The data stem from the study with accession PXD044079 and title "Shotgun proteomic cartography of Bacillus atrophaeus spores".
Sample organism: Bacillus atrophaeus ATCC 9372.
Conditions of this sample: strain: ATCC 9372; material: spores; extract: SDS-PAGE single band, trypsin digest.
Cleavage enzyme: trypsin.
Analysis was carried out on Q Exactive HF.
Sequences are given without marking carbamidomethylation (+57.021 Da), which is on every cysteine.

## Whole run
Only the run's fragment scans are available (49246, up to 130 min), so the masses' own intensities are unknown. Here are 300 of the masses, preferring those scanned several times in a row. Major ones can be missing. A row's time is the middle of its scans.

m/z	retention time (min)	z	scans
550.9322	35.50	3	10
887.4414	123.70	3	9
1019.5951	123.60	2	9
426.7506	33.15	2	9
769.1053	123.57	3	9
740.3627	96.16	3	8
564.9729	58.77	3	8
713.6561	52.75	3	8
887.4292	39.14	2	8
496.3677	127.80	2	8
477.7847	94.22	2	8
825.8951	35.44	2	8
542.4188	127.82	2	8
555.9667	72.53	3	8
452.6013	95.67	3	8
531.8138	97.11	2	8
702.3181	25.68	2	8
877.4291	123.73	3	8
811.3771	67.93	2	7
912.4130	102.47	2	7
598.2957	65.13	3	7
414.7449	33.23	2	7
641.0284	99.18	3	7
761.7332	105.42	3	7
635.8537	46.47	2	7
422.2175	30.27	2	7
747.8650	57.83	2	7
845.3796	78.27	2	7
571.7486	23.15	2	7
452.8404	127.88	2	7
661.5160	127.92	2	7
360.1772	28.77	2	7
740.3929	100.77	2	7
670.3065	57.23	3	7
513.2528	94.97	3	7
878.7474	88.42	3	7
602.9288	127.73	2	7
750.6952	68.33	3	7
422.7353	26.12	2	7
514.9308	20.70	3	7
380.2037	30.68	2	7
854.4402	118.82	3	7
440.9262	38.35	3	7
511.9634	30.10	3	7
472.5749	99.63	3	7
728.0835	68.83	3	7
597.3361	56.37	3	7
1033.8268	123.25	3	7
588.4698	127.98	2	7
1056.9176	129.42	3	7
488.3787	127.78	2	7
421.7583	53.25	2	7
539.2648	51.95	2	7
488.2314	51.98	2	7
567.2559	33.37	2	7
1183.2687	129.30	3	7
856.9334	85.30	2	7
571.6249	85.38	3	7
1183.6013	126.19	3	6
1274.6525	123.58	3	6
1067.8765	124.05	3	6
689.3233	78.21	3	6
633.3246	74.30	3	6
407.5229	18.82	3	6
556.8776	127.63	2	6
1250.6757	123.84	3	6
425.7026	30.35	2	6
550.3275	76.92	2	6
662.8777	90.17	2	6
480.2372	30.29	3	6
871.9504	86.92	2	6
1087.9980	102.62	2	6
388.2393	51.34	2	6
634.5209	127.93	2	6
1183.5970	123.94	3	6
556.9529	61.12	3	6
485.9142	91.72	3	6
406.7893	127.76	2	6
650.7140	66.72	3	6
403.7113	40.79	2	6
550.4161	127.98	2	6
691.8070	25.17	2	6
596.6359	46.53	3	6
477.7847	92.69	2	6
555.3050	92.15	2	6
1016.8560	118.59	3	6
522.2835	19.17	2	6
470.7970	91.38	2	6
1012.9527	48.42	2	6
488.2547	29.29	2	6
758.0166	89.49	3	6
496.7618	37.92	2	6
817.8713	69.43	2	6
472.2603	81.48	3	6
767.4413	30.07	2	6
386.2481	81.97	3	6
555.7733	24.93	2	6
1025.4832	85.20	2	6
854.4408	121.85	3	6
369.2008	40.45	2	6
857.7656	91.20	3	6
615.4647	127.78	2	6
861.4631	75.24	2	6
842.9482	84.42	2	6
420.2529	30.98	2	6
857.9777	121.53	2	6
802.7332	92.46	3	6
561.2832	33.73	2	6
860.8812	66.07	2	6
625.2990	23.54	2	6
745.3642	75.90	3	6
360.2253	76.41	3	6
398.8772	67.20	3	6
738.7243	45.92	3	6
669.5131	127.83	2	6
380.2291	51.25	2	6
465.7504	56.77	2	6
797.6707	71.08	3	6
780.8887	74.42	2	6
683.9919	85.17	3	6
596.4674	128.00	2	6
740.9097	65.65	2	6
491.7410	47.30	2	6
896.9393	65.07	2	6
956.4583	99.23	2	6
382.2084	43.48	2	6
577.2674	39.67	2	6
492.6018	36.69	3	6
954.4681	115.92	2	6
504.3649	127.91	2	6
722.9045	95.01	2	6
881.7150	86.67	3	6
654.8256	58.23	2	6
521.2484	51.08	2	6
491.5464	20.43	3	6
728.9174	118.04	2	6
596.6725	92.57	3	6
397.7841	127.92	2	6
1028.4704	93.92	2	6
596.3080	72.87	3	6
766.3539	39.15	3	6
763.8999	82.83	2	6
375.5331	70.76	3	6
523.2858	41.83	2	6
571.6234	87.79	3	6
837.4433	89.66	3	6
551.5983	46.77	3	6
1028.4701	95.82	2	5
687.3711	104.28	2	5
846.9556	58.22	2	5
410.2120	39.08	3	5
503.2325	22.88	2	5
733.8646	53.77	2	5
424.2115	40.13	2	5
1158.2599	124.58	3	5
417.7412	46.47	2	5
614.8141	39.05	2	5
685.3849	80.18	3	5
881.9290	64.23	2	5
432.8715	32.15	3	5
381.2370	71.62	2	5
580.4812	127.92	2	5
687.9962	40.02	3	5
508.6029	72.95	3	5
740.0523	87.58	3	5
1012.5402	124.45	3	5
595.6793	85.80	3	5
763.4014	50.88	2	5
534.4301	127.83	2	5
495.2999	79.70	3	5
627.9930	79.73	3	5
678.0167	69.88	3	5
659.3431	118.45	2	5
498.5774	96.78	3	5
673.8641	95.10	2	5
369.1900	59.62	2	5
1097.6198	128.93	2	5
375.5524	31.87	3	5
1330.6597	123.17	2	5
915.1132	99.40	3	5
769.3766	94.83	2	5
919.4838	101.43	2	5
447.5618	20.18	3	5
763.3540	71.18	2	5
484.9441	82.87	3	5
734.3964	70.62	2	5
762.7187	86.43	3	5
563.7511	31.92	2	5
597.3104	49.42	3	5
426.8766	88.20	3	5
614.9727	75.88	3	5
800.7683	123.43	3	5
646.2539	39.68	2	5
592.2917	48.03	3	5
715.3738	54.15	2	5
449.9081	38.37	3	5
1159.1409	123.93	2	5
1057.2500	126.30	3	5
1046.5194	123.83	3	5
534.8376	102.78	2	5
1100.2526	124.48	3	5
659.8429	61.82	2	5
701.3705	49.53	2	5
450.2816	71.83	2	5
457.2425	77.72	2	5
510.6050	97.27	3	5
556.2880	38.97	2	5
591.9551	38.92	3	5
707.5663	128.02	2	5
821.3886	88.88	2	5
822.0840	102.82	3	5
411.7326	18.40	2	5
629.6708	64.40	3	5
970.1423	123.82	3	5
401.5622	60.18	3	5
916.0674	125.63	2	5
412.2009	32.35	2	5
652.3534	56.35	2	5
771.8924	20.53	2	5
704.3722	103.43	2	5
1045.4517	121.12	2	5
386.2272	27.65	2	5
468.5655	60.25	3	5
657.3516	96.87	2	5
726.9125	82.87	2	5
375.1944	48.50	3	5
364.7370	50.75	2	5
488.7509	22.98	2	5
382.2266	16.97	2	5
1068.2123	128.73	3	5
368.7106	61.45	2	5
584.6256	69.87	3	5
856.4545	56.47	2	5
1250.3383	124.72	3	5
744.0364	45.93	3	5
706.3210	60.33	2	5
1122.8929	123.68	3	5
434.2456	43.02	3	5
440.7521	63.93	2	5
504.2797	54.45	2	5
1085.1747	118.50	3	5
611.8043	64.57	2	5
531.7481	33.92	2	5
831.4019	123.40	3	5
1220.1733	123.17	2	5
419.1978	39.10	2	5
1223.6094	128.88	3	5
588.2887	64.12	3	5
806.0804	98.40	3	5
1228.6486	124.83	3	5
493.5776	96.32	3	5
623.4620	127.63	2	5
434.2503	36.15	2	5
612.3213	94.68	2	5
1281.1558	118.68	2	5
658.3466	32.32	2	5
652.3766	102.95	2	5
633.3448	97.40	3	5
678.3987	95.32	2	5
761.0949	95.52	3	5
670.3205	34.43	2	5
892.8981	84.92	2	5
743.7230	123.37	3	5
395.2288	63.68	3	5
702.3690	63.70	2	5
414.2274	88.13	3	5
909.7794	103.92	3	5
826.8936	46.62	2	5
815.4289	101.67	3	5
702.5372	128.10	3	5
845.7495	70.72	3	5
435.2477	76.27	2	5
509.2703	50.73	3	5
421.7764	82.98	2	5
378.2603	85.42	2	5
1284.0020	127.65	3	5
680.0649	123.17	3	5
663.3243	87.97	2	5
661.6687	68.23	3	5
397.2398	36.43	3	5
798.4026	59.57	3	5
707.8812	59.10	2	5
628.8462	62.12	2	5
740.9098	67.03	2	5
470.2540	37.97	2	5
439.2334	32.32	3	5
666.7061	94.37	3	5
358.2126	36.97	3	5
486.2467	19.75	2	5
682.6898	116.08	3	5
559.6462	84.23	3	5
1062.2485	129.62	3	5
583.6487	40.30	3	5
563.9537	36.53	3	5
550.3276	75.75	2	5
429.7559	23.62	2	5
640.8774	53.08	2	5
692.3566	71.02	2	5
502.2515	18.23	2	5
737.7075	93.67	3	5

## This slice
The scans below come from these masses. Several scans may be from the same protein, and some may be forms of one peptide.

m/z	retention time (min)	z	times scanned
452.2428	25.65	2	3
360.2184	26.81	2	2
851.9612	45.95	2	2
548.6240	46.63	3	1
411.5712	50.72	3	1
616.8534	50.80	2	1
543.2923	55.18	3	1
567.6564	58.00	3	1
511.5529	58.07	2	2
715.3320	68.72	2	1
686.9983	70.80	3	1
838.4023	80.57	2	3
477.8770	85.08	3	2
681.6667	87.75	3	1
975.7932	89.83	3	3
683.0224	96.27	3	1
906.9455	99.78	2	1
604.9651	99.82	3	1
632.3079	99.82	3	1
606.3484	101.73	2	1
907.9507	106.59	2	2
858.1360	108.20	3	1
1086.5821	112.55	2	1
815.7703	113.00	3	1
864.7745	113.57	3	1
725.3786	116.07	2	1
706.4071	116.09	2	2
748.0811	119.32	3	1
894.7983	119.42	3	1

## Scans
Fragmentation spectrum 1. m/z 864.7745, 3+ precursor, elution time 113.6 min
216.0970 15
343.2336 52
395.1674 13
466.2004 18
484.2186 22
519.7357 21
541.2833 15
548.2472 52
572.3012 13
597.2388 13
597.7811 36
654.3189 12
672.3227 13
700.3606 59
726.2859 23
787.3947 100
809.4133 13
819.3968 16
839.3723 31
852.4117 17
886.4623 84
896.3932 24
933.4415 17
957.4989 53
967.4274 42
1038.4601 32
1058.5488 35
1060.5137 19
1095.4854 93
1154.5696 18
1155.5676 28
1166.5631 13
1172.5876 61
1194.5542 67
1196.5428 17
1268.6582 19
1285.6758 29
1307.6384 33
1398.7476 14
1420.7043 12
Fragment matches: 343.2336 (y(3) +PVK), 572.3012 (y(5) +ND), 700.3606 (y(7) +GA), 787.3947 (y(8) +S), 886.4623 (y(9) +V), 957.4989 (y(10) +A), 1058.5488 (y(11) +T), 1172.5876 (y(12) +N), 1285.6758 (y(13) +L), 1398.7476 (y(14) +L), 395.1674 (b(4)), 466.2004 (b(5) +A), 597.2388 (b(6) +M), 726.2859 (b(7) +E), 839.3723 (b(8) +L), 896.3932 (b(9) +G), 967.4274 (b(10) +A), 484.2186 (b(10)^2+), 1038.4601 (b(11) +A), 519.7357 (b(11)^2+), 1095.4854 (b(12) +G), 548.2472 (b(12)^2+), 1194.5542 (b(13) +V), 597.7811 (b(13)^2+), 1307.6384 (b(14) +L), 654.3189 (b(14)^2+), 1420.7043 (b(15) +L), 1154.5696 (y(12)-H2O), 1155.5676 (y(12)-NH3), 1268.6582 (y(13)-NH3), 809.4133 (b(17)-H2O^2+), 1166.5631 (a(13)), 216.0970 (internal NT)
Possible identities:
  DAAHAMELGAAGVLLNTAVSGANDPVK (confidence 0.99)

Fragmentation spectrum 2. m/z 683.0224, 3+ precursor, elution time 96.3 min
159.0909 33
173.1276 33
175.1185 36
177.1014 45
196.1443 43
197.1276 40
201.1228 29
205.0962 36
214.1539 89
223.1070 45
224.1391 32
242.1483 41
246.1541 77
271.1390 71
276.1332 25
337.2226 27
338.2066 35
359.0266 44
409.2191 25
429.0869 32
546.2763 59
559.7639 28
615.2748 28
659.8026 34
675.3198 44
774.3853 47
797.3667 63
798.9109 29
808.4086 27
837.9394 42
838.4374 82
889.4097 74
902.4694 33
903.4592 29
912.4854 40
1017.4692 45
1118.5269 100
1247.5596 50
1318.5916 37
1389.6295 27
Fragment matches: nothing assigned
Possible identities: no peptide assigned

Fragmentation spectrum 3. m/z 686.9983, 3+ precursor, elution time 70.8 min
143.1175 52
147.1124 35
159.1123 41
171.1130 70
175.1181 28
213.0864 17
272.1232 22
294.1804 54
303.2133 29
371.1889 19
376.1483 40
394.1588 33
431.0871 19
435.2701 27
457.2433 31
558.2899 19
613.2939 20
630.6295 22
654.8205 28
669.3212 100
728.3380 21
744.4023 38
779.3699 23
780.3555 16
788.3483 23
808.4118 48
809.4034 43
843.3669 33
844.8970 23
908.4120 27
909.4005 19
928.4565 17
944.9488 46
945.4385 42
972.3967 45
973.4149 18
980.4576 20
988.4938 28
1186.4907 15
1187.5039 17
Fragment matches: 147.1124 (y(1) +K), 303.2133 (y(2) +R), 728.3380 (y(5) +YM(ox)D), 843.3669 (y(6) +D), 972.3967 (y(7) +E), 788.3483 (y(12)^2+), 844.8970 (y(13)^2+ +L), 944.9488 (y(15)^2+ +AE), 980.4576 (y(16)^2+ +A), 171.1130 (b(2) +VA), 371.1889 (b(4) +AE), 988.4938 (b(9)), 779.3699 (y(6)-CH4SO), 908.4120 (y(7)-CH4SO), 143.1175 (a(2)), 272.1232 (internal AAE)
Possible identities:
  VAAELKDFNVEDYM(ox)DRK (confidence 0.99)

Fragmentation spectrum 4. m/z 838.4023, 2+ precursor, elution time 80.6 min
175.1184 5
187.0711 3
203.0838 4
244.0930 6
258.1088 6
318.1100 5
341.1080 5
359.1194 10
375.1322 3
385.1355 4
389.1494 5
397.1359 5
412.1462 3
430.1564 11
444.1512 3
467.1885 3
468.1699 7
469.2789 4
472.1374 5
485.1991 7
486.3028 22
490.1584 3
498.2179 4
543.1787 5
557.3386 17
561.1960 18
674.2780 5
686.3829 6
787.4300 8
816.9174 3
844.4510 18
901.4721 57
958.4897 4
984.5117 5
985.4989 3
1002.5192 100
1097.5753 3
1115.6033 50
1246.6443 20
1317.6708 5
Fragment matches: 175.1184 (y(1) +R), 486.3028 (y(4) +PLT), 557.3386 (y(5) +A), 686.3829 (y(6) +E), 787.4300 (y(7) +T), 844.4510 (y(8) +G), 901.4721 (y(9) +G), 1002.5192 (y(10) +T), 1115.6033 (y(11) +I), 1246.6443 (y(12) +M), 1317.6708 (y(13) +A), 244.0930 (b(3) +GDA), 359.1194 (b(4) +D), 430.1564 (b(5) +A), 561.1960 (b(6) +M), 674.2780 (b(7) +I), 469.2789 (y(4)-NH3), 984.5117 (y(10)-H2O), 985.4989 (y(10)-NH3), 341.1080 (b(4)-H2O), 412.1462 (b(5)-H2O), 187.0711 (internal DA), 203.0838 (internal AM), 258.1088 (internal ADA), 318.1100 (internal DAM), 389.1494 (internal ADAM)
Possible identities:
  GDADAMITGGTEAPLTR (confidence 0.99)

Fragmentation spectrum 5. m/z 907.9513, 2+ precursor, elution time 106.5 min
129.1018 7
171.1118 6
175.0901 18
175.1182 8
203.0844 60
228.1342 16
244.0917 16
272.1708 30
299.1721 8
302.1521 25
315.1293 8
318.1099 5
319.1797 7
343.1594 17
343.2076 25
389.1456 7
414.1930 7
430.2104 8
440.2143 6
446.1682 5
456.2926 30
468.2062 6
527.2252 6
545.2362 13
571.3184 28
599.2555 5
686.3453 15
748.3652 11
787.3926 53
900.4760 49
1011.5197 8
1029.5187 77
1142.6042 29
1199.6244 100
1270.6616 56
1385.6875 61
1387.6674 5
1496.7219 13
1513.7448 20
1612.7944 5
Fragment matches: 175.1182 (y(1) +R), 272.1708 (y(2) +P), 343.2076 (y(3) +A), 456.2926 (y(4) +I), 571.3184 (y(5) +D), 686.3453 (y(6) +D), 787.3926 (y(7) +T), 900.4760 (y(8) +I), 1029.5187 (y(9) +E), 1142.6042 (y(10) +L), 1199.6244 (y(11) +G), 1270.6616 (y(12) +A), 1385.6875 (y(13) +D), 1513.7448 (y(14) +Q), 203.0844 (b(2) +MA), 302.1521 (b(3) +V), 430.2104 (b(4) +Q), 545.2362 (b(5) +D), 1496.7219 (y(14)-NH3), 748.3652 (y(14)-H2O^2+), 527.2252 (b(5)-H2O), 175.0901 (a(2)), 171.1118 (internal AV), 228.1342 (internal VQ), 244.0917 (internal QD), 299.1721 (internal AVQ), 315.1293 (internal QDA), 343.1594 (internal VQD)
Possible identities:
  MAVQDAGLEITDDIAPR (confidence 0.99)

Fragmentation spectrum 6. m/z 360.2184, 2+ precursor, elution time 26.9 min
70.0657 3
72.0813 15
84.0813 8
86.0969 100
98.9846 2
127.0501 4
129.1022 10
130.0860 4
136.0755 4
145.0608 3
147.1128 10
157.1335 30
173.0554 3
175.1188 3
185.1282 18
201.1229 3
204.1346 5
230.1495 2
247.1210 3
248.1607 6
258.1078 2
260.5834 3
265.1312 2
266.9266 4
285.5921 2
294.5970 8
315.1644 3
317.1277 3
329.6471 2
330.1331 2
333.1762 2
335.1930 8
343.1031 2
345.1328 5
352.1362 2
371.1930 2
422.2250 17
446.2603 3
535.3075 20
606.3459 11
Fragment matches: 147.1128 (y(1) +K), 248.1607 (y(2) +T), 335.1930 (y(3) +S), 422.2250 (y(4) +S), 535.3075 (y(5) +I), 606.3459 (y(6) +A), 185.1282 (b(2) +LA), 129.1022 (y(1)-H2O), 130.0860 (y(1)-NH3), 230.1495 (y(2)-H2O), 157.1335 (a(2)), 201.1229 (internal IS), 84.0813 (imm. K-NH3), 86.0969 (imm. L/I)
Possible identities:
  LAISSTK (confidence 0.99)

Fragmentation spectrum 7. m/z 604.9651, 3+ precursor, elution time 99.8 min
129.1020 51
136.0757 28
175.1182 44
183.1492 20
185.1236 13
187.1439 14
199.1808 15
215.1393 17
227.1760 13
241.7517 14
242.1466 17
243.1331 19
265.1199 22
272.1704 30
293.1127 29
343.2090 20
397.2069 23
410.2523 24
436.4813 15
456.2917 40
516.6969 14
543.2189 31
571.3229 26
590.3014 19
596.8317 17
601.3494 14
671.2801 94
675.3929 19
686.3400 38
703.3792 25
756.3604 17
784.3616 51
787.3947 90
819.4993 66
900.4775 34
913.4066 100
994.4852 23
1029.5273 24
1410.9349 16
Relative to scan 5, this peptide measures about 2.01 Da lighter. Shared peaks include scan 5's y(2), y(3), y(4), y(5), y(6), y(7), y(8) and y(9). Moved by the same mass: that scan's b(5) to 543.2189.
Fragment matches: 175.1182 (y(1) +R), 272.1704 (y(2) +P), 343.2090 (y(3) +A), 456.2917 (y(4) +I), 571.3229 (y(5) +D), 686.3400 (y(6) +D), 787.3947 (y(7) +T), 900.4775 (y(8) +I), 1029.5273 (y(9) +E), 543.2189 (b(5)), 671.2801 (b(7) +AG), 784.3616 (b(8) +L), 913.4066 (b(9) +E), 187.1439 (internal IT-CO), 215.1393 (internal IT), 243.1331 (internal LE), 397.2069 (internal DIAP)
Possible identities:
  M(ox)AVQD(-h2o)AGLEITDDIAPR (confidence 0.85)

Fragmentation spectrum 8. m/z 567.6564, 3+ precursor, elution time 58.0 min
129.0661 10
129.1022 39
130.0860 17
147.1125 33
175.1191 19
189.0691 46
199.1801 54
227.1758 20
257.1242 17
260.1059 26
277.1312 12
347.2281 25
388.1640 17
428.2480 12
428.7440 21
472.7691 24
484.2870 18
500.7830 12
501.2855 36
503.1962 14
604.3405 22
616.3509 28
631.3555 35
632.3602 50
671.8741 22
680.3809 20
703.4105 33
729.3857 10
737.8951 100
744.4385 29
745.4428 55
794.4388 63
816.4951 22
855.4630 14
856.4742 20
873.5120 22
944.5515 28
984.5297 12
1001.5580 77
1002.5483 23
Fragment matches: 175.1191 (y(1) +R), 604.3405 (y(5)), 703.4105 (y(6) +V), 816.4951 (y(7) +I), 616.3509 (y(11)^2+), 680.3809 (y(12)^2+ +Q), 737.8951 (y(13)^2+ +D), 794.4388 (y(14)^2+ +L), 227.1758 (b(2) +IL), 671.8741 (y(12)-NH3^2+), 729.3857 (y(13)-NH3^2+), 199.1801 (a(2))
Possible identities:
  ILDQSAEKIVETAKR (confidence 0.99)

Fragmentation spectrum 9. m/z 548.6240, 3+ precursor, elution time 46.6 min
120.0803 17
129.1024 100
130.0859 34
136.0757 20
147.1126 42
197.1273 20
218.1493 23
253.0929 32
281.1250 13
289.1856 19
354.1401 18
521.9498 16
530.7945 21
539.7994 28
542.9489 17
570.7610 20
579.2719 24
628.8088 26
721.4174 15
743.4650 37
Fragment matches: 147.1126 (y(1) +K), 218.1493 (y(2) +A), 289.1856 (y(3) +A), 721.4174 (y(7)), 579.2719 (b(9)^2+), 628.8088 (b(10)^2+ +V), 129.1024 (y(1)-H2O), 130.0859 (y(1)-NH3), 570.7610 (b(9)-NH3^2+), 542.9489 (precursor-NH3^3+), 120.0803 (imm. F), 136.0757 (imm. Y)
Possible identities:
  KM(ox)DRFTQYAVVAAK (confidence 0.90)

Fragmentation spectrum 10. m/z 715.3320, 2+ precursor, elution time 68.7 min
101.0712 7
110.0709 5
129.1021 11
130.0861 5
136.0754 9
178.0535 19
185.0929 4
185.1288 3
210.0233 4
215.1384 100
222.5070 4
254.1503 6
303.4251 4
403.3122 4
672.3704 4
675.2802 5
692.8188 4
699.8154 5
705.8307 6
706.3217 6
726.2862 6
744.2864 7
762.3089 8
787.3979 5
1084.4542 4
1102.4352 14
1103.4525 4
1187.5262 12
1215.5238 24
Fragment matches: 215.1384 (y(2) +PV), 675.2802 (b(6)), 762.3089 (b(7) +S), 1102.4352 (b(11)), 1215.5238 (b(12) +L), 744.2864 (b(7)-H2O), 1084.4542 (b(11)-H2O), 1187.5262 (a(12)), 706.3217 (precursor-H2O^2+), 185.0929 (internal SP), 110.0709 (imm. H), 136.0754 (imm. Y)
Possible identities:
  HYGTESSPGEGLPV (confidence 0.90)

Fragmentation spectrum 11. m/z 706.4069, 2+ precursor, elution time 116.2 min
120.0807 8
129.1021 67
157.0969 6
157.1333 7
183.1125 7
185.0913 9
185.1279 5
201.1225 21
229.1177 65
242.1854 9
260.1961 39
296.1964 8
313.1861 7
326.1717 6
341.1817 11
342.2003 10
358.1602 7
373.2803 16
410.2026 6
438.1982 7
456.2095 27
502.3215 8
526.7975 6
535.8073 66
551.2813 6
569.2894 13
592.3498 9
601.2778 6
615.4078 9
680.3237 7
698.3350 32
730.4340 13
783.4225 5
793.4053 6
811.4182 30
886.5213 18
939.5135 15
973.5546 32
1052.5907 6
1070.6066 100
Fragment matches: 260.1961 (y(2) +KL), 373.2803 (y(3) +I), 502.3215 (y(4) +E), 615.4078 (y(5) +I), 730.4340 (y(6) +D), 886.5213 (y(8) +GV), 973.5546 (y(9) +S), 1070.6066 (y(10) +P), 535.8073 (y(10)^2+), 592.3498 (y(11)^2+ +L), 229.1177 (b(2) +LD), 342.2003 (b(3) +L), 242.1854 (y(2)-H2O), 1052.5907 (y(10)-H2O), 526.7975 (y(10)-H2O^2+), 201.1225 (a(2)), 129.1021 (internal GV-CO), 157.0969 (internal GV), 185.0913 (internal PS), 326.1717 (internal DLP), 341.1817 (internal PSGV), 358.1602 (internal DIE), 456.2095 (internal PSGVD), 569.2894 (internal PSGVDI)
Possible identities:
  LDLPSGVDIEIKL (confidence 0.99)

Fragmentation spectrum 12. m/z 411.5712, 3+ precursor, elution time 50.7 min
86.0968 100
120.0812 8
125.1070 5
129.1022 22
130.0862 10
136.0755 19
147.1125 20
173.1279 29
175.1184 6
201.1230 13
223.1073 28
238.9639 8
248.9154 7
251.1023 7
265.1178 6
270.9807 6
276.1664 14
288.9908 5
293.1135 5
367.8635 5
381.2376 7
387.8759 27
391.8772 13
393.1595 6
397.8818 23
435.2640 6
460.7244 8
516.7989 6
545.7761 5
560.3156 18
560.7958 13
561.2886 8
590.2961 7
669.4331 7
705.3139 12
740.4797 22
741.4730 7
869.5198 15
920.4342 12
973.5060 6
Fragment matches: 147.1125 (y(1) +K), 669.4331 (y(6)), 740.4797 (y(7) +A), 869.5198 (y(8) +E), 435.2640 (y(8)^2+), 516.7989 (y(9)^2+ +Y), 560.3156 (y(10)^2+ +S), 201.1230 (b(2) +LS), 129.1022 (y(1)-H2O), 130.0862 (y(1)-NH3), 173.1279 (a(2)), 223.1073 (internal SY-CO), 251.1023 (internal SY), 265.1178 (internal YE-CO), 293.1135 (internal YE), 86.0968 (imm. L/I), 136.0755 (imm. Y)
Possible identities:
  LSYEAGRIPVK (confidence 0.99)

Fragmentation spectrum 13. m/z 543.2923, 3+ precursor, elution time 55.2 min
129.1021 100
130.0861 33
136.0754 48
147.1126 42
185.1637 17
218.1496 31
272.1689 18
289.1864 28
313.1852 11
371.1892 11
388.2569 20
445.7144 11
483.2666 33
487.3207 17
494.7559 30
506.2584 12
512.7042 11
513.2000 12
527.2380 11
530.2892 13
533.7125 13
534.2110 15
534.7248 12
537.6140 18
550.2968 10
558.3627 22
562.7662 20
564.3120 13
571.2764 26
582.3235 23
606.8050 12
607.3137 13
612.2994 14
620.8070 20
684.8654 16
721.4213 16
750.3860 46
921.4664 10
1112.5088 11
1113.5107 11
Compared with scan 9, the neutral mass is about 16.00 Da lighter. Recurring here: that scan's y(1), y(2), y(3) and y(7). Moved by the same mass, divided by the ion's charge: that scan's b(9)^2+ to 571.2764, b(10)^2+ to 620.8070.
Fragment matches: 147.1126 (y(1) +K), 218.1496 (y(2) +A), 289.1864 (y(3) +A), 388.2569 (y(4) +V), 487.3207 (y(5) +V), 558.3627 (y(6) +A), 721.4213 (y(7) +Y), 684.8654 (y(12)^2+), 750.3860 (y(13)^2+ +M), 571.2764 (b(9)^2+), 620.8070 (b(10)^2+ +V), 129.1021 (y(1)-H2O), 130.0861 (y(1)-NH3), 445.7144 (b(7)-NH3^2+), 527.2380 (b(8)-NH3^2+), 562.7662 (b(9)-NH3^2+), 612.2994 (b(10)-NH3^2+), 537.6140 (precursor-NH3^3+), 136.0754 (imm. Y)
Possible identities:
  KMDRFTQYAVVAAK (confidence 0.99)

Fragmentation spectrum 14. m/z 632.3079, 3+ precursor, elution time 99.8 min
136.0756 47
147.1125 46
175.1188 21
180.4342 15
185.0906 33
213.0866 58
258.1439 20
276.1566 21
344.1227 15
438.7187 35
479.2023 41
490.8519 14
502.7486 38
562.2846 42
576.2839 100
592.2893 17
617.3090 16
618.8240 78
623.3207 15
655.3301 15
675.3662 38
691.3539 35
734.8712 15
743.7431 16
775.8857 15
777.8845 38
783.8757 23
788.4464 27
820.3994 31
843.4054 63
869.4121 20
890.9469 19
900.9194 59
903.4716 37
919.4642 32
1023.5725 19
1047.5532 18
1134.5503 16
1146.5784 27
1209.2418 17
Fragment matches: 175.1188 (y(1) +R), 479.2023 (y(4) +GCS), 592.2893 (y(5) +I), 691.3539 (y(6) +V), 820.3994 (y(7) +E), 919.4642 (y(8) +V), 1047.5532 (y(9) +K), 783.8757 (y(13)^2+)
Possible identities:
  ASGLCDMIKVEVIGCSR (confidence 0.90)

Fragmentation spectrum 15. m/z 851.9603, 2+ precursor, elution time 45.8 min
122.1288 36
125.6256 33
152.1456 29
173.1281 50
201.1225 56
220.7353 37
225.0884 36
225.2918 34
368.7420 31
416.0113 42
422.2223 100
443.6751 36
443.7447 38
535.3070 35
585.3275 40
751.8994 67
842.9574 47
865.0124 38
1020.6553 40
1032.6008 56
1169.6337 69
Fragment matches: 422.2223 (y(4)), 535.3070 (y(5) +I), 1032.6008 (y(10)), 585.3275 (y(11)^2+ +H), 751.8994 (y(14)^2+ +FGE), 201.1225 (b(2) +TV), 173.1281 (a(2)), 842.9574 (precursor-H2O^2+)
Possible identities:
  TVFGEHANKLAISSTK (confidence 0.90)

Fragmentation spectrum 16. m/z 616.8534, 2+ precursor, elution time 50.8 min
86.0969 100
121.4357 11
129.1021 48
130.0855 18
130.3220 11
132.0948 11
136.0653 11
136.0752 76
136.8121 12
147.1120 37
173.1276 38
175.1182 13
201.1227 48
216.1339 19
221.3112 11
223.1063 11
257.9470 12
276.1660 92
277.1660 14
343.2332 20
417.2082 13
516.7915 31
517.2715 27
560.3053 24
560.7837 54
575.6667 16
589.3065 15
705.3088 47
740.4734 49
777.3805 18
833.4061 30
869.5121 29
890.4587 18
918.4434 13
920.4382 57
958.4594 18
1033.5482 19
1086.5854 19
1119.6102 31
The same neutral mass as scan 12, at another charge and at about the same time. Shared peaks include that scan's b(2), y(1), y(7), y(8), y(9)^2+ and y(10)^2+.
Fragment matches: 147.1120 (y(1) +K), 343.2332 (y(3) +PV), 740.4734 (y(7)), 869.5121 (y(8) +E), 516.7915 (y(9)^2+ +Y), 1119.6102 (y(10) +S), 560.3053 (y(10)^2+), 201.1227 (b(2) +LS), 777.3805 (b(7)), 890.4587 (b(8) +I), 1086.5854 (b(10) +PV), 129.1021 (y(1)-H2O), 130.0855 (y(1)-NH3), 173.1276 (a(2)), 86.0969 (imm. L/I), 136.0752 (imm. Y)
Possible identities:
  LSYEAGRIPVK (confidence 0.99)

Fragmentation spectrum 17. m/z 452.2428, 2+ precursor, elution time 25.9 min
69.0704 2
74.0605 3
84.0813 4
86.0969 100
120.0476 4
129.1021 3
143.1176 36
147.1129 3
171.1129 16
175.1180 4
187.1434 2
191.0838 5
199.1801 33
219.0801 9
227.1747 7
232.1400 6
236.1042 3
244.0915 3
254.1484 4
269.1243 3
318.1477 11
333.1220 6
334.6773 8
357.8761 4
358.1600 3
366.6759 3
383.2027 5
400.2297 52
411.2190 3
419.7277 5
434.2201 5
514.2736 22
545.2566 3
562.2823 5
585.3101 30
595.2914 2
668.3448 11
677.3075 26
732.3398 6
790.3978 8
Fragment matches: 147.1129 (y(1) +K), 434.2201 (y(4) +SAE), 562.2823 (y(5) +Q), 677.3075 (y(6) +D), 790.3978 (y(7) +L), 227.1747 (b(2) +IL), 129.1021 (y(1)-H2O), 545.2566 (y(5)-NH3), 199.1801 (a(2)), 244.0915 (internal DQ), 84.0813 (imm. K-NH3), 86.0969 (imm. L/I)
Possible identities:
  ILDQSAEK (confidence 0.99)
Probable second peptide in the scan: GLM(ox)ANPAGR (2+), giving 171.1129 (b(2)), 175.1180 (y(1)), 232.1400 (y(2)), 318.1477 (b(3)), 400.2297 (y(4)), 514.2736 (y(5)), 585.3101 (y(6)), 732.3398 (y(7))

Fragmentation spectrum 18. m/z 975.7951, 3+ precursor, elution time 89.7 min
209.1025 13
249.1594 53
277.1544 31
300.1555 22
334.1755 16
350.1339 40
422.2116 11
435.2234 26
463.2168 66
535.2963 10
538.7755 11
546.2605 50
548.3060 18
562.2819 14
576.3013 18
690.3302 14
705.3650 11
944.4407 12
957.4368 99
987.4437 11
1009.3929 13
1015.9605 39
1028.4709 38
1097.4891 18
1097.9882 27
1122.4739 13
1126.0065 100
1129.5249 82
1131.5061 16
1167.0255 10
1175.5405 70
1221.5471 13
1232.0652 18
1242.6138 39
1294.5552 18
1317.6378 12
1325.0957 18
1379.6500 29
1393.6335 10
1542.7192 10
Fragment matches: 546.2605 (y(6)), 957.4368 (y(10)), 1028.4709 (y(11) +A), 1129.5249 (y(12) +T), 1242.6138 (y(13) +I), 1379.6500 (y(14) +H), 690.3302 (y(14)^2+), 1542.7192 (y(15) +Y), 987.4437 (y(20)^2+), 1015.9605 (y(21)^2+ +G), 1097.4891 (y(22)^2+ +Y), 1126.0065 (y(23)^2+ +G), 1175.5405 (y(24)^2+ +V), 1232.0652 (y(25)^2+ +I), 1325.0957 (y(27)^2+ +GE), 277.1544 (b(2) +IY), 334.1755 (b(3) +G), 463.2168 (b(4) +E), 576.3013 (b(5) +I), 1167.0255 (y(24)-NH3^2+), 249.1594 (a(2)), 435.2234 (a(4)), 548.3060 (a(5)), 300.1555 (internal GEI), 350.1339 (internal YGE), 1097.9882 (y(22)^2+ iso1)
Possible identities:
  IYGEIVGYGSTGDAYHITAPAQDGEGGAR (confidence 0.99)

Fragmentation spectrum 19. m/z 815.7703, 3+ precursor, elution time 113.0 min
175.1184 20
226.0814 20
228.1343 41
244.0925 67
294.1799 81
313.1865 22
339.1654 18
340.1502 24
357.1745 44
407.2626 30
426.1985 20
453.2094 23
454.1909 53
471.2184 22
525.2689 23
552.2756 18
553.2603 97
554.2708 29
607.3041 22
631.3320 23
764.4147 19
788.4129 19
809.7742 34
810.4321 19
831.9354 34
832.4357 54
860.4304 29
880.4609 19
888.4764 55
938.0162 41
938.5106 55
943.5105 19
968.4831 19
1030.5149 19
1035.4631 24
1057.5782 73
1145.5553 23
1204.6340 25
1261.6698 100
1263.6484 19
Fragment matches: 294.1799 (y(2) +FK), 407.2626 (y(3) +I), 1057.5782 (y(10)), 1204.6340 (y(11) +F), 1261.6698 (y(12) +G), 631.3320 (y(12)^2+), 788.4129 (y(15)^2+ +NSL), 831.9354 (y(16)^2+ +S), 888.4764 (y(17)^2+ +L), 938.0162 (y(18)^2+ +V), 244.0925 (b(2) +QD), 357.1745 (b(3) +L), 471.2184 (b(4) +N), 226.0814 (b(2)-H2O), 339.1654 (b(3)-H2O), 340.1502 (b(3)-NH3), 453.2094 (b(4)-H2O), 454.1909 (b(4)-NH3), 552.2756 (b(5)-H2O), 553.2603 (b(5)-NH3), 809.7742 (precursor-NH3^3+), 228.1343 (internal LN), 313.1865 (internal NVV), 832.4357 (y(16)^2+ iso1), 938.5106 (y(18)^2+ iso1)
Possible identities:
  QDLNVVLSNSLGFGGHNATLIFK with an M+1 precursor (confidence 0.99)

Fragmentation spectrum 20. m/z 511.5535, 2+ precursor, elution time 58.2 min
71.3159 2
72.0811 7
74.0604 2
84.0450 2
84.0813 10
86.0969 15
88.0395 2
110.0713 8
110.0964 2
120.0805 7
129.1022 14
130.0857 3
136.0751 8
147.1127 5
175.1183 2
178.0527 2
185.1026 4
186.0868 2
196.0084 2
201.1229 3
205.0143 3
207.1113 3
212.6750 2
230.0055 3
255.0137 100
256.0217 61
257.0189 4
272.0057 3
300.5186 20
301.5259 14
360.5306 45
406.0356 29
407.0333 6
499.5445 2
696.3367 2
Fragment matches: nothing assigned
Possible identities: unknown

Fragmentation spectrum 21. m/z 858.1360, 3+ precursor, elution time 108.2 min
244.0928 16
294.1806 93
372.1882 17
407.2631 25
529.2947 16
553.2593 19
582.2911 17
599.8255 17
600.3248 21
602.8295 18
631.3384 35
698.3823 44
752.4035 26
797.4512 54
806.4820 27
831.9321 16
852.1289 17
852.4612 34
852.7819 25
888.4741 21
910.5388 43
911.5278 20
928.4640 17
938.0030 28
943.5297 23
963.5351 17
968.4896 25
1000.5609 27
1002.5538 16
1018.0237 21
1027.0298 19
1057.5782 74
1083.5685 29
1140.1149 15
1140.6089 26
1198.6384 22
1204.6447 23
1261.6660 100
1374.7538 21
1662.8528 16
Fragment matches: 294.1806 (y(2) +FK), 407.2631 (y(3) +I), 806.4820 (y(7)), 943.5297 (y(8) +H), 1000.5609 (y(9) +G), 1057.5782 (y(10) +G), 529.2947 (y(10)^2+), 1204.6447 (y(11) +F), 602.8295 (y(11)^2+), 1261.6660 (y(12) +G), 631.3384 (y(12)^2+), 1374.7538 (y(13) +L), 1662.8528 (y(16) +SNS), 831.9321 (y(16)^2+), 888.4741 (y(17)^2+ +L), 938.0030 (y(18)^2+ +V), 372.1882 (b(3) +KQD), 698.3823 (b(6) +LNV), 797.4512 (b(7) +V), 910.5388 (b(8) +L), 1198.6384 (b(11) +SNS), 599.8255 (b(11)^2+), 1027.0298 (b(20)^2+), 1083.5685 (b(21)^2+ +L), 1140.1149 (b(22)^2+ +I), 582.2911 (b(5)-NH3), 1018.0237 (b(20)-H2O^2+), 852.1289 (precursor-H2O^3+), 852.4612 (precursor-NH3^3+), 244.0928 (internal QD), 600.3248 (b(11)^2+ iso1), 1140.6089 (b(22)^2+ iso1)
Possible identities:
  KQDLNVVLSNSLGFGGHNATLIFK (confidence 0.99)

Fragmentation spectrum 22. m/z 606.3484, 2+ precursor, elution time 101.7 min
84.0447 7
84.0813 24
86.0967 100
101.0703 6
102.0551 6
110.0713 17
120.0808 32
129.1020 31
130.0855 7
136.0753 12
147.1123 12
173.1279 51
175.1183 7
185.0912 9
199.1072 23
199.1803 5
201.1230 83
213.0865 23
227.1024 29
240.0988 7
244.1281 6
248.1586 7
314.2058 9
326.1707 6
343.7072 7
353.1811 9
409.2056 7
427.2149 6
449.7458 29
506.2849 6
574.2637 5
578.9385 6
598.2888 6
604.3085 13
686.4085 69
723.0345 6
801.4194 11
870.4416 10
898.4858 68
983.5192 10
Fragment matches: 147.1123 (y(1) +K), 686.4085 (y(6)), 343.7072 (y(6)^2+), 898.4858 (y(8) +PD), 449.7458 (y(8)^2+), 506.2849 (y(9)^2+ +L), 201.1230 (b(2) +SL), 314.2058 (b(3) +L), 129.1020 (y(1)-H2O), 130.0855 (y(1)-NH3), 173.1279 (a(2)), 185.0912 (internal PD-CO), 213.0865 (internal PD), 326.1707 (internal LPD), 409.2056 (internal PDPV), 427.2149 (internal PVET), 84.0447 (imm. E-H2O), 84.0813 (imm. K-NH3), 86.0967 (imm. L/I), 102.0551 (imm. E)
Possible identities:
  SLLPDPVETLK (confidence 0.99)

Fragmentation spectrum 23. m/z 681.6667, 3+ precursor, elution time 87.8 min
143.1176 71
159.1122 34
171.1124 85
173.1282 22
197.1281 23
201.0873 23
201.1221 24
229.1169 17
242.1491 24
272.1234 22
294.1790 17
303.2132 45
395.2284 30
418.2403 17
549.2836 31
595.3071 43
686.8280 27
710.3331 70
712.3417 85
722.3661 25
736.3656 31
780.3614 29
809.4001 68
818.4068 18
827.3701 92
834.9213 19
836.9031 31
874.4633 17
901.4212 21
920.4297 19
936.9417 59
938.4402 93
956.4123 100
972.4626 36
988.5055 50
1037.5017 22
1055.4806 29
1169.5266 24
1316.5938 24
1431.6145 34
Relative to scan 3, the neutral mass is about 15.99 Da lighter. Recurring here: that scan's b(2), b(9) and y(2). Shifted by that mass, divided by the ion's charge: that scan's y(5) to 712.3417, y(6) to 827.3701, y(7) to 956.4123, y(12)^2+ to 780.3614, y(13)^2+ to 836.9031.
Fragment matches: 303.2132 (y(2) +RK), 418.2403 (y(3) +D), 549.2836 (y(4) +M), 712.3417 (y(5) +Y), 827.3701 (y(6) +D), 956.4123 (y(7) +E), 1055.4806 (y(8) +V), 1169.5266 (y(9) +N), 1316.5938 (y(10) +F), 1431.6145 (y(11) +D), 780.3614 (y(12)^2+ +K), 836.9031 (y(13)^2+ +L), 901.4212 (y(14)^2+ +E), 936.9417 (y(15)^2+ +A), 972.4626 (y(16)^2+ +A), 171.1124 (b(2) +VA), 242.1491 (b(3) +A), 874.4633 (b(8)), 988.5055 (b(9) +N), 143.1176 (a(2)), 201.0873 (internal AE), 201.1221 (internal VE-CO), 229.1169 (internal VE), 272.1234 (internal AAE)
Possible identities:
  VAAELKDFNVEDYMDRK (confidence 0.99)

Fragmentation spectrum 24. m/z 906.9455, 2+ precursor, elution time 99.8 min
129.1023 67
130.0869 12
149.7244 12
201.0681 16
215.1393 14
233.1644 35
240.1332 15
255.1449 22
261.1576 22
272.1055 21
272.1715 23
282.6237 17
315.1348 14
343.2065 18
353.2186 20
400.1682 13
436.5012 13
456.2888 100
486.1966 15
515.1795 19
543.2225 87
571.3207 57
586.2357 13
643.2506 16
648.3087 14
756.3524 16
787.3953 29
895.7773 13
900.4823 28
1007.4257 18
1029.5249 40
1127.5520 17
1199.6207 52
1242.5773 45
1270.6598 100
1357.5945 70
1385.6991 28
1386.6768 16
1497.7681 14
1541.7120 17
Same neutral mass and time as scan 7, whose b(5), y(2), y(3), y(4), y(5), y(7), y(8) and y(9) are here too. So it is probably the same peptide, though this scan can't settle it alone.
Fragment matches: nothing assigned
Possible identities: unassigned

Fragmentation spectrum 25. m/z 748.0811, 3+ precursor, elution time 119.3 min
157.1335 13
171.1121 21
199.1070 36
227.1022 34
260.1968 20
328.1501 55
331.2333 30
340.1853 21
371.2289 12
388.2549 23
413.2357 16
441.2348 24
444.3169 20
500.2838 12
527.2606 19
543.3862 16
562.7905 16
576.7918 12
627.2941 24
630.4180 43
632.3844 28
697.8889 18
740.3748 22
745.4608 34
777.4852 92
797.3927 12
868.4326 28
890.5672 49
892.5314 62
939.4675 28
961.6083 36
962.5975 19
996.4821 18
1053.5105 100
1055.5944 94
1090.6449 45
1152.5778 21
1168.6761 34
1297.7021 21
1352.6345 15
Fragment matches: 260.1968 (y(2) +IK), 331.2333 (y(3) +A), 444.3169 (y(4) +L), 543.3862 (y(5) +V), 630.4180 (y(6) +S), 777.4852 (y(7) +F), 890.5672 (y(8) +I), 961.6083 (y(9) +A), 1090.6449 (y(10) +E), 627.2941 (b(6)), 740.3748 (b(7) +L), 797.3927 (b(8) +G), 868.4326 (b(9) +A), 939.4675 (b(10) +A), 996.4821 (b(11) +G), 1053.5105 (b(12) +G), 527.2606 (b(12)^2+), 1152.5778 (b(13) +V), 576.7918 (b(13)^2+), 171.1121 (internal LG), 371.2289 (internal SVLA), 413.2357 (internal VEAI)
Possible identities:
  SMTGHLLGAAGGVEAIFSVLAIK (confidence 0.99)
Probable second peptide in the scan: TPELYFIMLGAIK (2+), giving 199.1070 (b(2)), 328.1501 (b(3)), 388.2549 (y(4)), 441.2348 (b(4)), 745.4608 (y(7)), 892.5314 (y(8)), 1055.5944 (y(9)), 1168.6761 (y(10))

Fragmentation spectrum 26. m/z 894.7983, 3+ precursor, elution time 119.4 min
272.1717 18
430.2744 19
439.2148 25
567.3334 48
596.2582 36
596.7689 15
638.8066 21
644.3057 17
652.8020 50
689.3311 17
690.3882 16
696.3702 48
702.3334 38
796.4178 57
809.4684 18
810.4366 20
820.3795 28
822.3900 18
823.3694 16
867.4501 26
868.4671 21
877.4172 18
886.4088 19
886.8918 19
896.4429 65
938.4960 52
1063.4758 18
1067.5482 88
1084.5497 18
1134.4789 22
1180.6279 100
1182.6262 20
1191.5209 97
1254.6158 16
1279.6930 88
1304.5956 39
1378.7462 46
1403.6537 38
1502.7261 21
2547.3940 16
Fragment matches: 430.2744 (y(4)), 567.3334 (y(5) +H), 696.3702 (y(6) +E), 809.4684 (y(7) +L), 938.4960 (y(8) +E), 1067.5482 (y(9) +E), 1180.6279 (y(10) +L), 1279.6930 (y(11) +V), 1378.7462 (y(12) +V), 689.3311 (b(6)), 820.3795 (b(7) +M), 1063.4758 (b(10) +GEG), 1134.4789 (b(11) +A), 1191.5209 (b(12) +G), 596.2582 (b(12)^2+), 1304.5956 (b(13) +I), 652.8020 (b(13)^2+), 1403.6537 (b(14) +V), 702.3334 (b(14)^2+), 1502.7261 (b(15) +V), 1254.6158 (b(24)^2+)
Possible identities:
  NRDGFVMGEGAGIVVLEELEHALAR (confidence 0.99)

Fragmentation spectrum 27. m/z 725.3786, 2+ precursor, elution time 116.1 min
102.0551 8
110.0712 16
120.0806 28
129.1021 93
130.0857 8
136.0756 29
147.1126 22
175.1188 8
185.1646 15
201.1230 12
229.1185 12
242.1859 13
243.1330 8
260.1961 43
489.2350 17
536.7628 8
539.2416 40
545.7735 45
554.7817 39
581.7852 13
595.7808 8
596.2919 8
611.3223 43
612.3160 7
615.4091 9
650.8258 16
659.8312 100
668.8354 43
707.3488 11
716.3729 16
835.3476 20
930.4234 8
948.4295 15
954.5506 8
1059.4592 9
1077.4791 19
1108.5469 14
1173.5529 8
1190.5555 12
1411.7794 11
Compared with scan 11, this peptide measures about 37.94 Da heavier. Shared peaks include scan 11's b(2), y(2) and y(5). Moved by the same mass, divided by the ion's charge: scan 11's y(10) to 1108.5469, y(10)^2+ to 554.7817, y(11)^2+ to 611.3223.
Fragment matches: 260.1961 (y(2) +KL), 615.4091 (y(5) +IEI), 1108.5469 (y(10)), 554.7817 (y(10)^2+), 611.3223 (y(11)^2+ +L), 668.8354 (y(12)^2+ +D), 229.1185 (b(2) +LD), 835.3476 (b(8)), 948.4295 (b(9) +I), 1077.4791 (b(10) +E), 1190.5555 (b(11) +I), 659.8312 (b(12)^2+ +K), 242.1859 (y(2)-H2O), 545.7735 (y(10)-H2O^2+), 930.4234 (b(9)-H2O), 1059.4592 (b(10)-H2O), 650.8258 (b(12)-H2O^2+), 201.1230 (a(2)), 716.3729 (precursor-H2O^2+), 243.1330 (internal IE), 102.0551 (imm. E)
Possible identities:
  LDLPSGVDIEIKL with a calcium ion in place of two protons (+37.947 Da) (unlocalised) (confidence 0.90)

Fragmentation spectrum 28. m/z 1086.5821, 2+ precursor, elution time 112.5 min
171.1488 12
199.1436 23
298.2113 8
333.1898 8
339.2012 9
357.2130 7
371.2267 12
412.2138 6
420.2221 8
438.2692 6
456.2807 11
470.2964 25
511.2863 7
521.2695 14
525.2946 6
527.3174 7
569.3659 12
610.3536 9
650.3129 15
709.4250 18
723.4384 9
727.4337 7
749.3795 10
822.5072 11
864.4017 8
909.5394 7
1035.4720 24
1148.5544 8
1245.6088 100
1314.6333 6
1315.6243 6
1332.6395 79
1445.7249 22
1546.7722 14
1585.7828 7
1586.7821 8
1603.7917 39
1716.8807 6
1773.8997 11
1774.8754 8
Fragment matches: 333.1898 (y(2) +WK), 420.2221 (y(3) +S), 521.2695 (y(4) +T), 650.3129 (y(5) +E), 749.3795 (y(6) +V), 864.4017 (y(7) +D), 1035.4720 (y(9) +GN), 1148.5544 (y(10) +L), 1245.6088 (y(11) +P), 1332.6395 (y(12) +S), 1445.7249 (y(13) +L), 1546.7722 (y(14) +T), 1603.7917 (y(15) +G), 1716.8807 (y(16) +L), 1773.8997 (y(17) +G), 199.1436 (b(2) +VV), 298.2113 (b(3) +V), 456.2807 (b(5) +TG), 569.3659 (b(6) +L), 727.4337 (b(8) +GT), 1314.6333 (y(12)-H2O), 1315.6243 (y(12)-NH3), 1585.7828 (y(15)-H2O), 438.2692 (b(5)-H2O), 709.4250 (b(8)-H2O), 822.5072 (b(9)-H2O), 909.5394 (b(10)-H2O), 171.1488 (a(2)), 357.2130 (internal VVTG), 371.2267 (internal VTGL), 1586.7821 (y(15)-H2O iso1)
Possible identities:
  VVVTGLGTLSPLGNDVETSWK (confidence 0.99)

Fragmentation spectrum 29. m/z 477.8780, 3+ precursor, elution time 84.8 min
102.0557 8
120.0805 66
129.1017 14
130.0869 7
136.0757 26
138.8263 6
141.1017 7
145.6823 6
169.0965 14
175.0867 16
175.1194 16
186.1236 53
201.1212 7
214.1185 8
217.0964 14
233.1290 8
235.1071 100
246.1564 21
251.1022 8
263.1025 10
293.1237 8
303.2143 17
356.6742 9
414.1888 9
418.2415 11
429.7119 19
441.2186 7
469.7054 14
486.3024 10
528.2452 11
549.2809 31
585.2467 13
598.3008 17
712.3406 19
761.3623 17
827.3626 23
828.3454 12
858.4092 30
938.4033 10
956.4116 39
Against scan 23, this peptide measures about 611.37 Da lighter. Shared peaks include scan 23's y(2), y(3), y(4), y(5), y(6) and y(7). Moved by the same mass: that scan's b(8) to 263.1025 (b(2) here).
Fragment matches: 303.2143 (y(2) +RK), 418.2415 (y(3) +D), 549.2809 (y(4) +M), 712.3406 (y(5) +Y), 356.6742 (y(5)^2+), 827.3626 (y(6) +D), 414.1888 (y(6)^2+), 956.4116 (y(7) +E), 528.2452 (y(8)^2+ +V), 263.1025 (b(2) +DF), 129.1017 (y(1)-H2O), 130.0869 (y(1)-NH3), 938.4033 (y(7)-H2O), 469.7054 (y(7)-H2O^2+), 235.1071 (a(2)), 186.1236 (internal NV-CO), 214.1185 (internal NV), 102.0557 (imm. E), 120.0805 (imm. F), 136.0757 (imm. Y)
Possible identities:
  DFNVEDYMDRK (confidence 0.99)

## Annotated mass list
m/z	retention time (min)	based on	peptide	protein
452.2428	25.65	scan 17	ILDQSAEK	rpsJ
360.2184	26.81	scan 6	LAISSTK	3-oxoacyl-[acyl-carrier-protein] synthase 2 (A0ABM5LV39)
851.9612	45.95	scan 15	TVFGEHANKLAISSTK	3-oxoacyl-[acyl-carrier-protein] synthase 2 (A0ABM5LV39)
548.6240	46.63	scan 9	KM(ox)DRFTQYAVVAAK	3-oxoacyl-[acyl-carrier-protein] synthase 2 (A0ABM5LV39)
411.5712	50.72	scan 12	LSYEAGRIPVK	thiG
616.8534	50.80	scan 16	LSYEAGRIPVK	thiG
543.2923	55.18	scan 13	KMDRFTQYAVVAAK	3-oxoacyl-[acyl-carrier-protein] synthase 2 (A0ABM5LV39)
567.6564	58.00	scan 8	ILDQSAEKIVETAKR	rpsJ
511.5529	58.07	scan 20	unlabelled	-
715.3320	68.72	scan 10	HYGTESSPGEGLPV	thiG
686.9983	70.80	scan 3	VAAELKDFNVEDYM(ox)DRK	3-oxoacyl-[acyl-carrier-protein] synthase 2 (A0ABM5LV39)
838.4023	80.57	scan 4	GDADAMITGGTEAPLTR	3-oxoacyl-[acyl-carrier-protein] synthase 2 (A0ABM5LV39)
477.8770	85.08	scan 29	DFNVEDYMDRK	3-oxoacyl-[acyl-carrier-protein] synthase 2 (A0ABM5LV39)
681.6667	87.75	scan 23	VAAELKDFNVEDYMDRK	3-oxoacyl-[acyl-carrier-protein] synthase 2 (A0ABM5LV39)
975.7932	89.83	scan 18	IYGEIVGYGSTGDAYHITAPAQDGEGGAR	3-oxoacyl-[acyl-carrier-protein] synthase 2 (A0ABM5LV39)
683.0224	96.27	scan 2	unlabelled	-
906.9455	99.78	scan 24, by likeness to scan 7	M(ox)AVQD(-h2o)AGLEITDDIAPR	3-oxoacyl-[acyl-carrier-protein] synthase 2 (A0ABM5LV39)
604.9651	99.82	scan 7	M(ox)AVQD(-h2o)AGLEITDDIAPR	3-oxoacyl-[acyl-carrier-protein] synthase 2 (A0ABM5LV39)
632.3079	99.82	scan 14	ASGLCDMIKVEVIGCSR	thiG
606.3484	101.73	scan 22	SLLPDPVETLK	thiG
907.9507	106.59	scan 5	MAVQDAGLEITDDIAPR	3-oxoacyl-[acyl-carrier-protein] synthase 2 (A0ABM5LV39)
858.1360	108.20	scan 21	KQDLNVVLSNSLGFGGHNATLIFK	3-oxoacyl-[acyl-carrier-protein] synthase 2 (A0ABM5LV39)
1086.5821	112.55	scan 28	VVVTGLGTLSPLGNDVETSWK	3-oxoacyl-[acyl-carrier-protein] synthase 2 (A0ABM5LV39)
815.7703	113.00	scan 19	QDLNVVLSNSLGFGGHNATLIFK with an M+1 precursor	3-oxoacyl-[acyl-carrier-protein] synthase 2 (A0ABM5LV39)
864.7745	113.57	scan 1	DAAHAMELGAAGVLLNTAVSGANDPVK	thiG
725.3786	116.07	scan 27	LDLPSGVDIEIKL plus a calcium ion in place of two protons (+37.947 Da), site not determined	rpsJ
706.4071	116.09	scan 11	LDLPSGVDIEIKL	rpsJ
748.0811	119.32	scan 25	SMTGHLLGAAGGVEAIFSVLAIK	3-oxoacyl-[acyl-carrier-protein] synthase 2 (A0ABM5LV39)
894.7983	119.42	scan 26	NRDGFVMGEGAGIVVLEELEHALAR	3-oxoacyl-[acyl-carrier-protein] synthase 2 (A0ABM5LV39)

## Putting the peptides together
- Scans 1, 10, 12, 14, 16 and 22: 5 peptides of Thiazole synthase (thiG, A0ABM5LUS8). These scans cover residues 88-115, 190-216 and 230-254 of its 254 residues.
- Scans 3, 4, 5, 6, 7, 9, 13, 15, 18, 19, 21, 23, 25, 26, 28 and 29: 13 peptides of 3-oxoacyl-[acyl-carrier-protein] synthase 2 (BATR1942_03300, A0ABM5LV39). These scans cover residues 6-26, 50-66, 70-100, 181-197, 225-249, 253-281, 320-358 and 386-409 of its 412 residues.
- Scans 8, 11, 17 and 27: 3 peptides of Small ribosomal subunit protein uS10 (rpsJ, A0ABM5M3P4). These scans cover residues 17-31 and 90-102 of its 102 residues.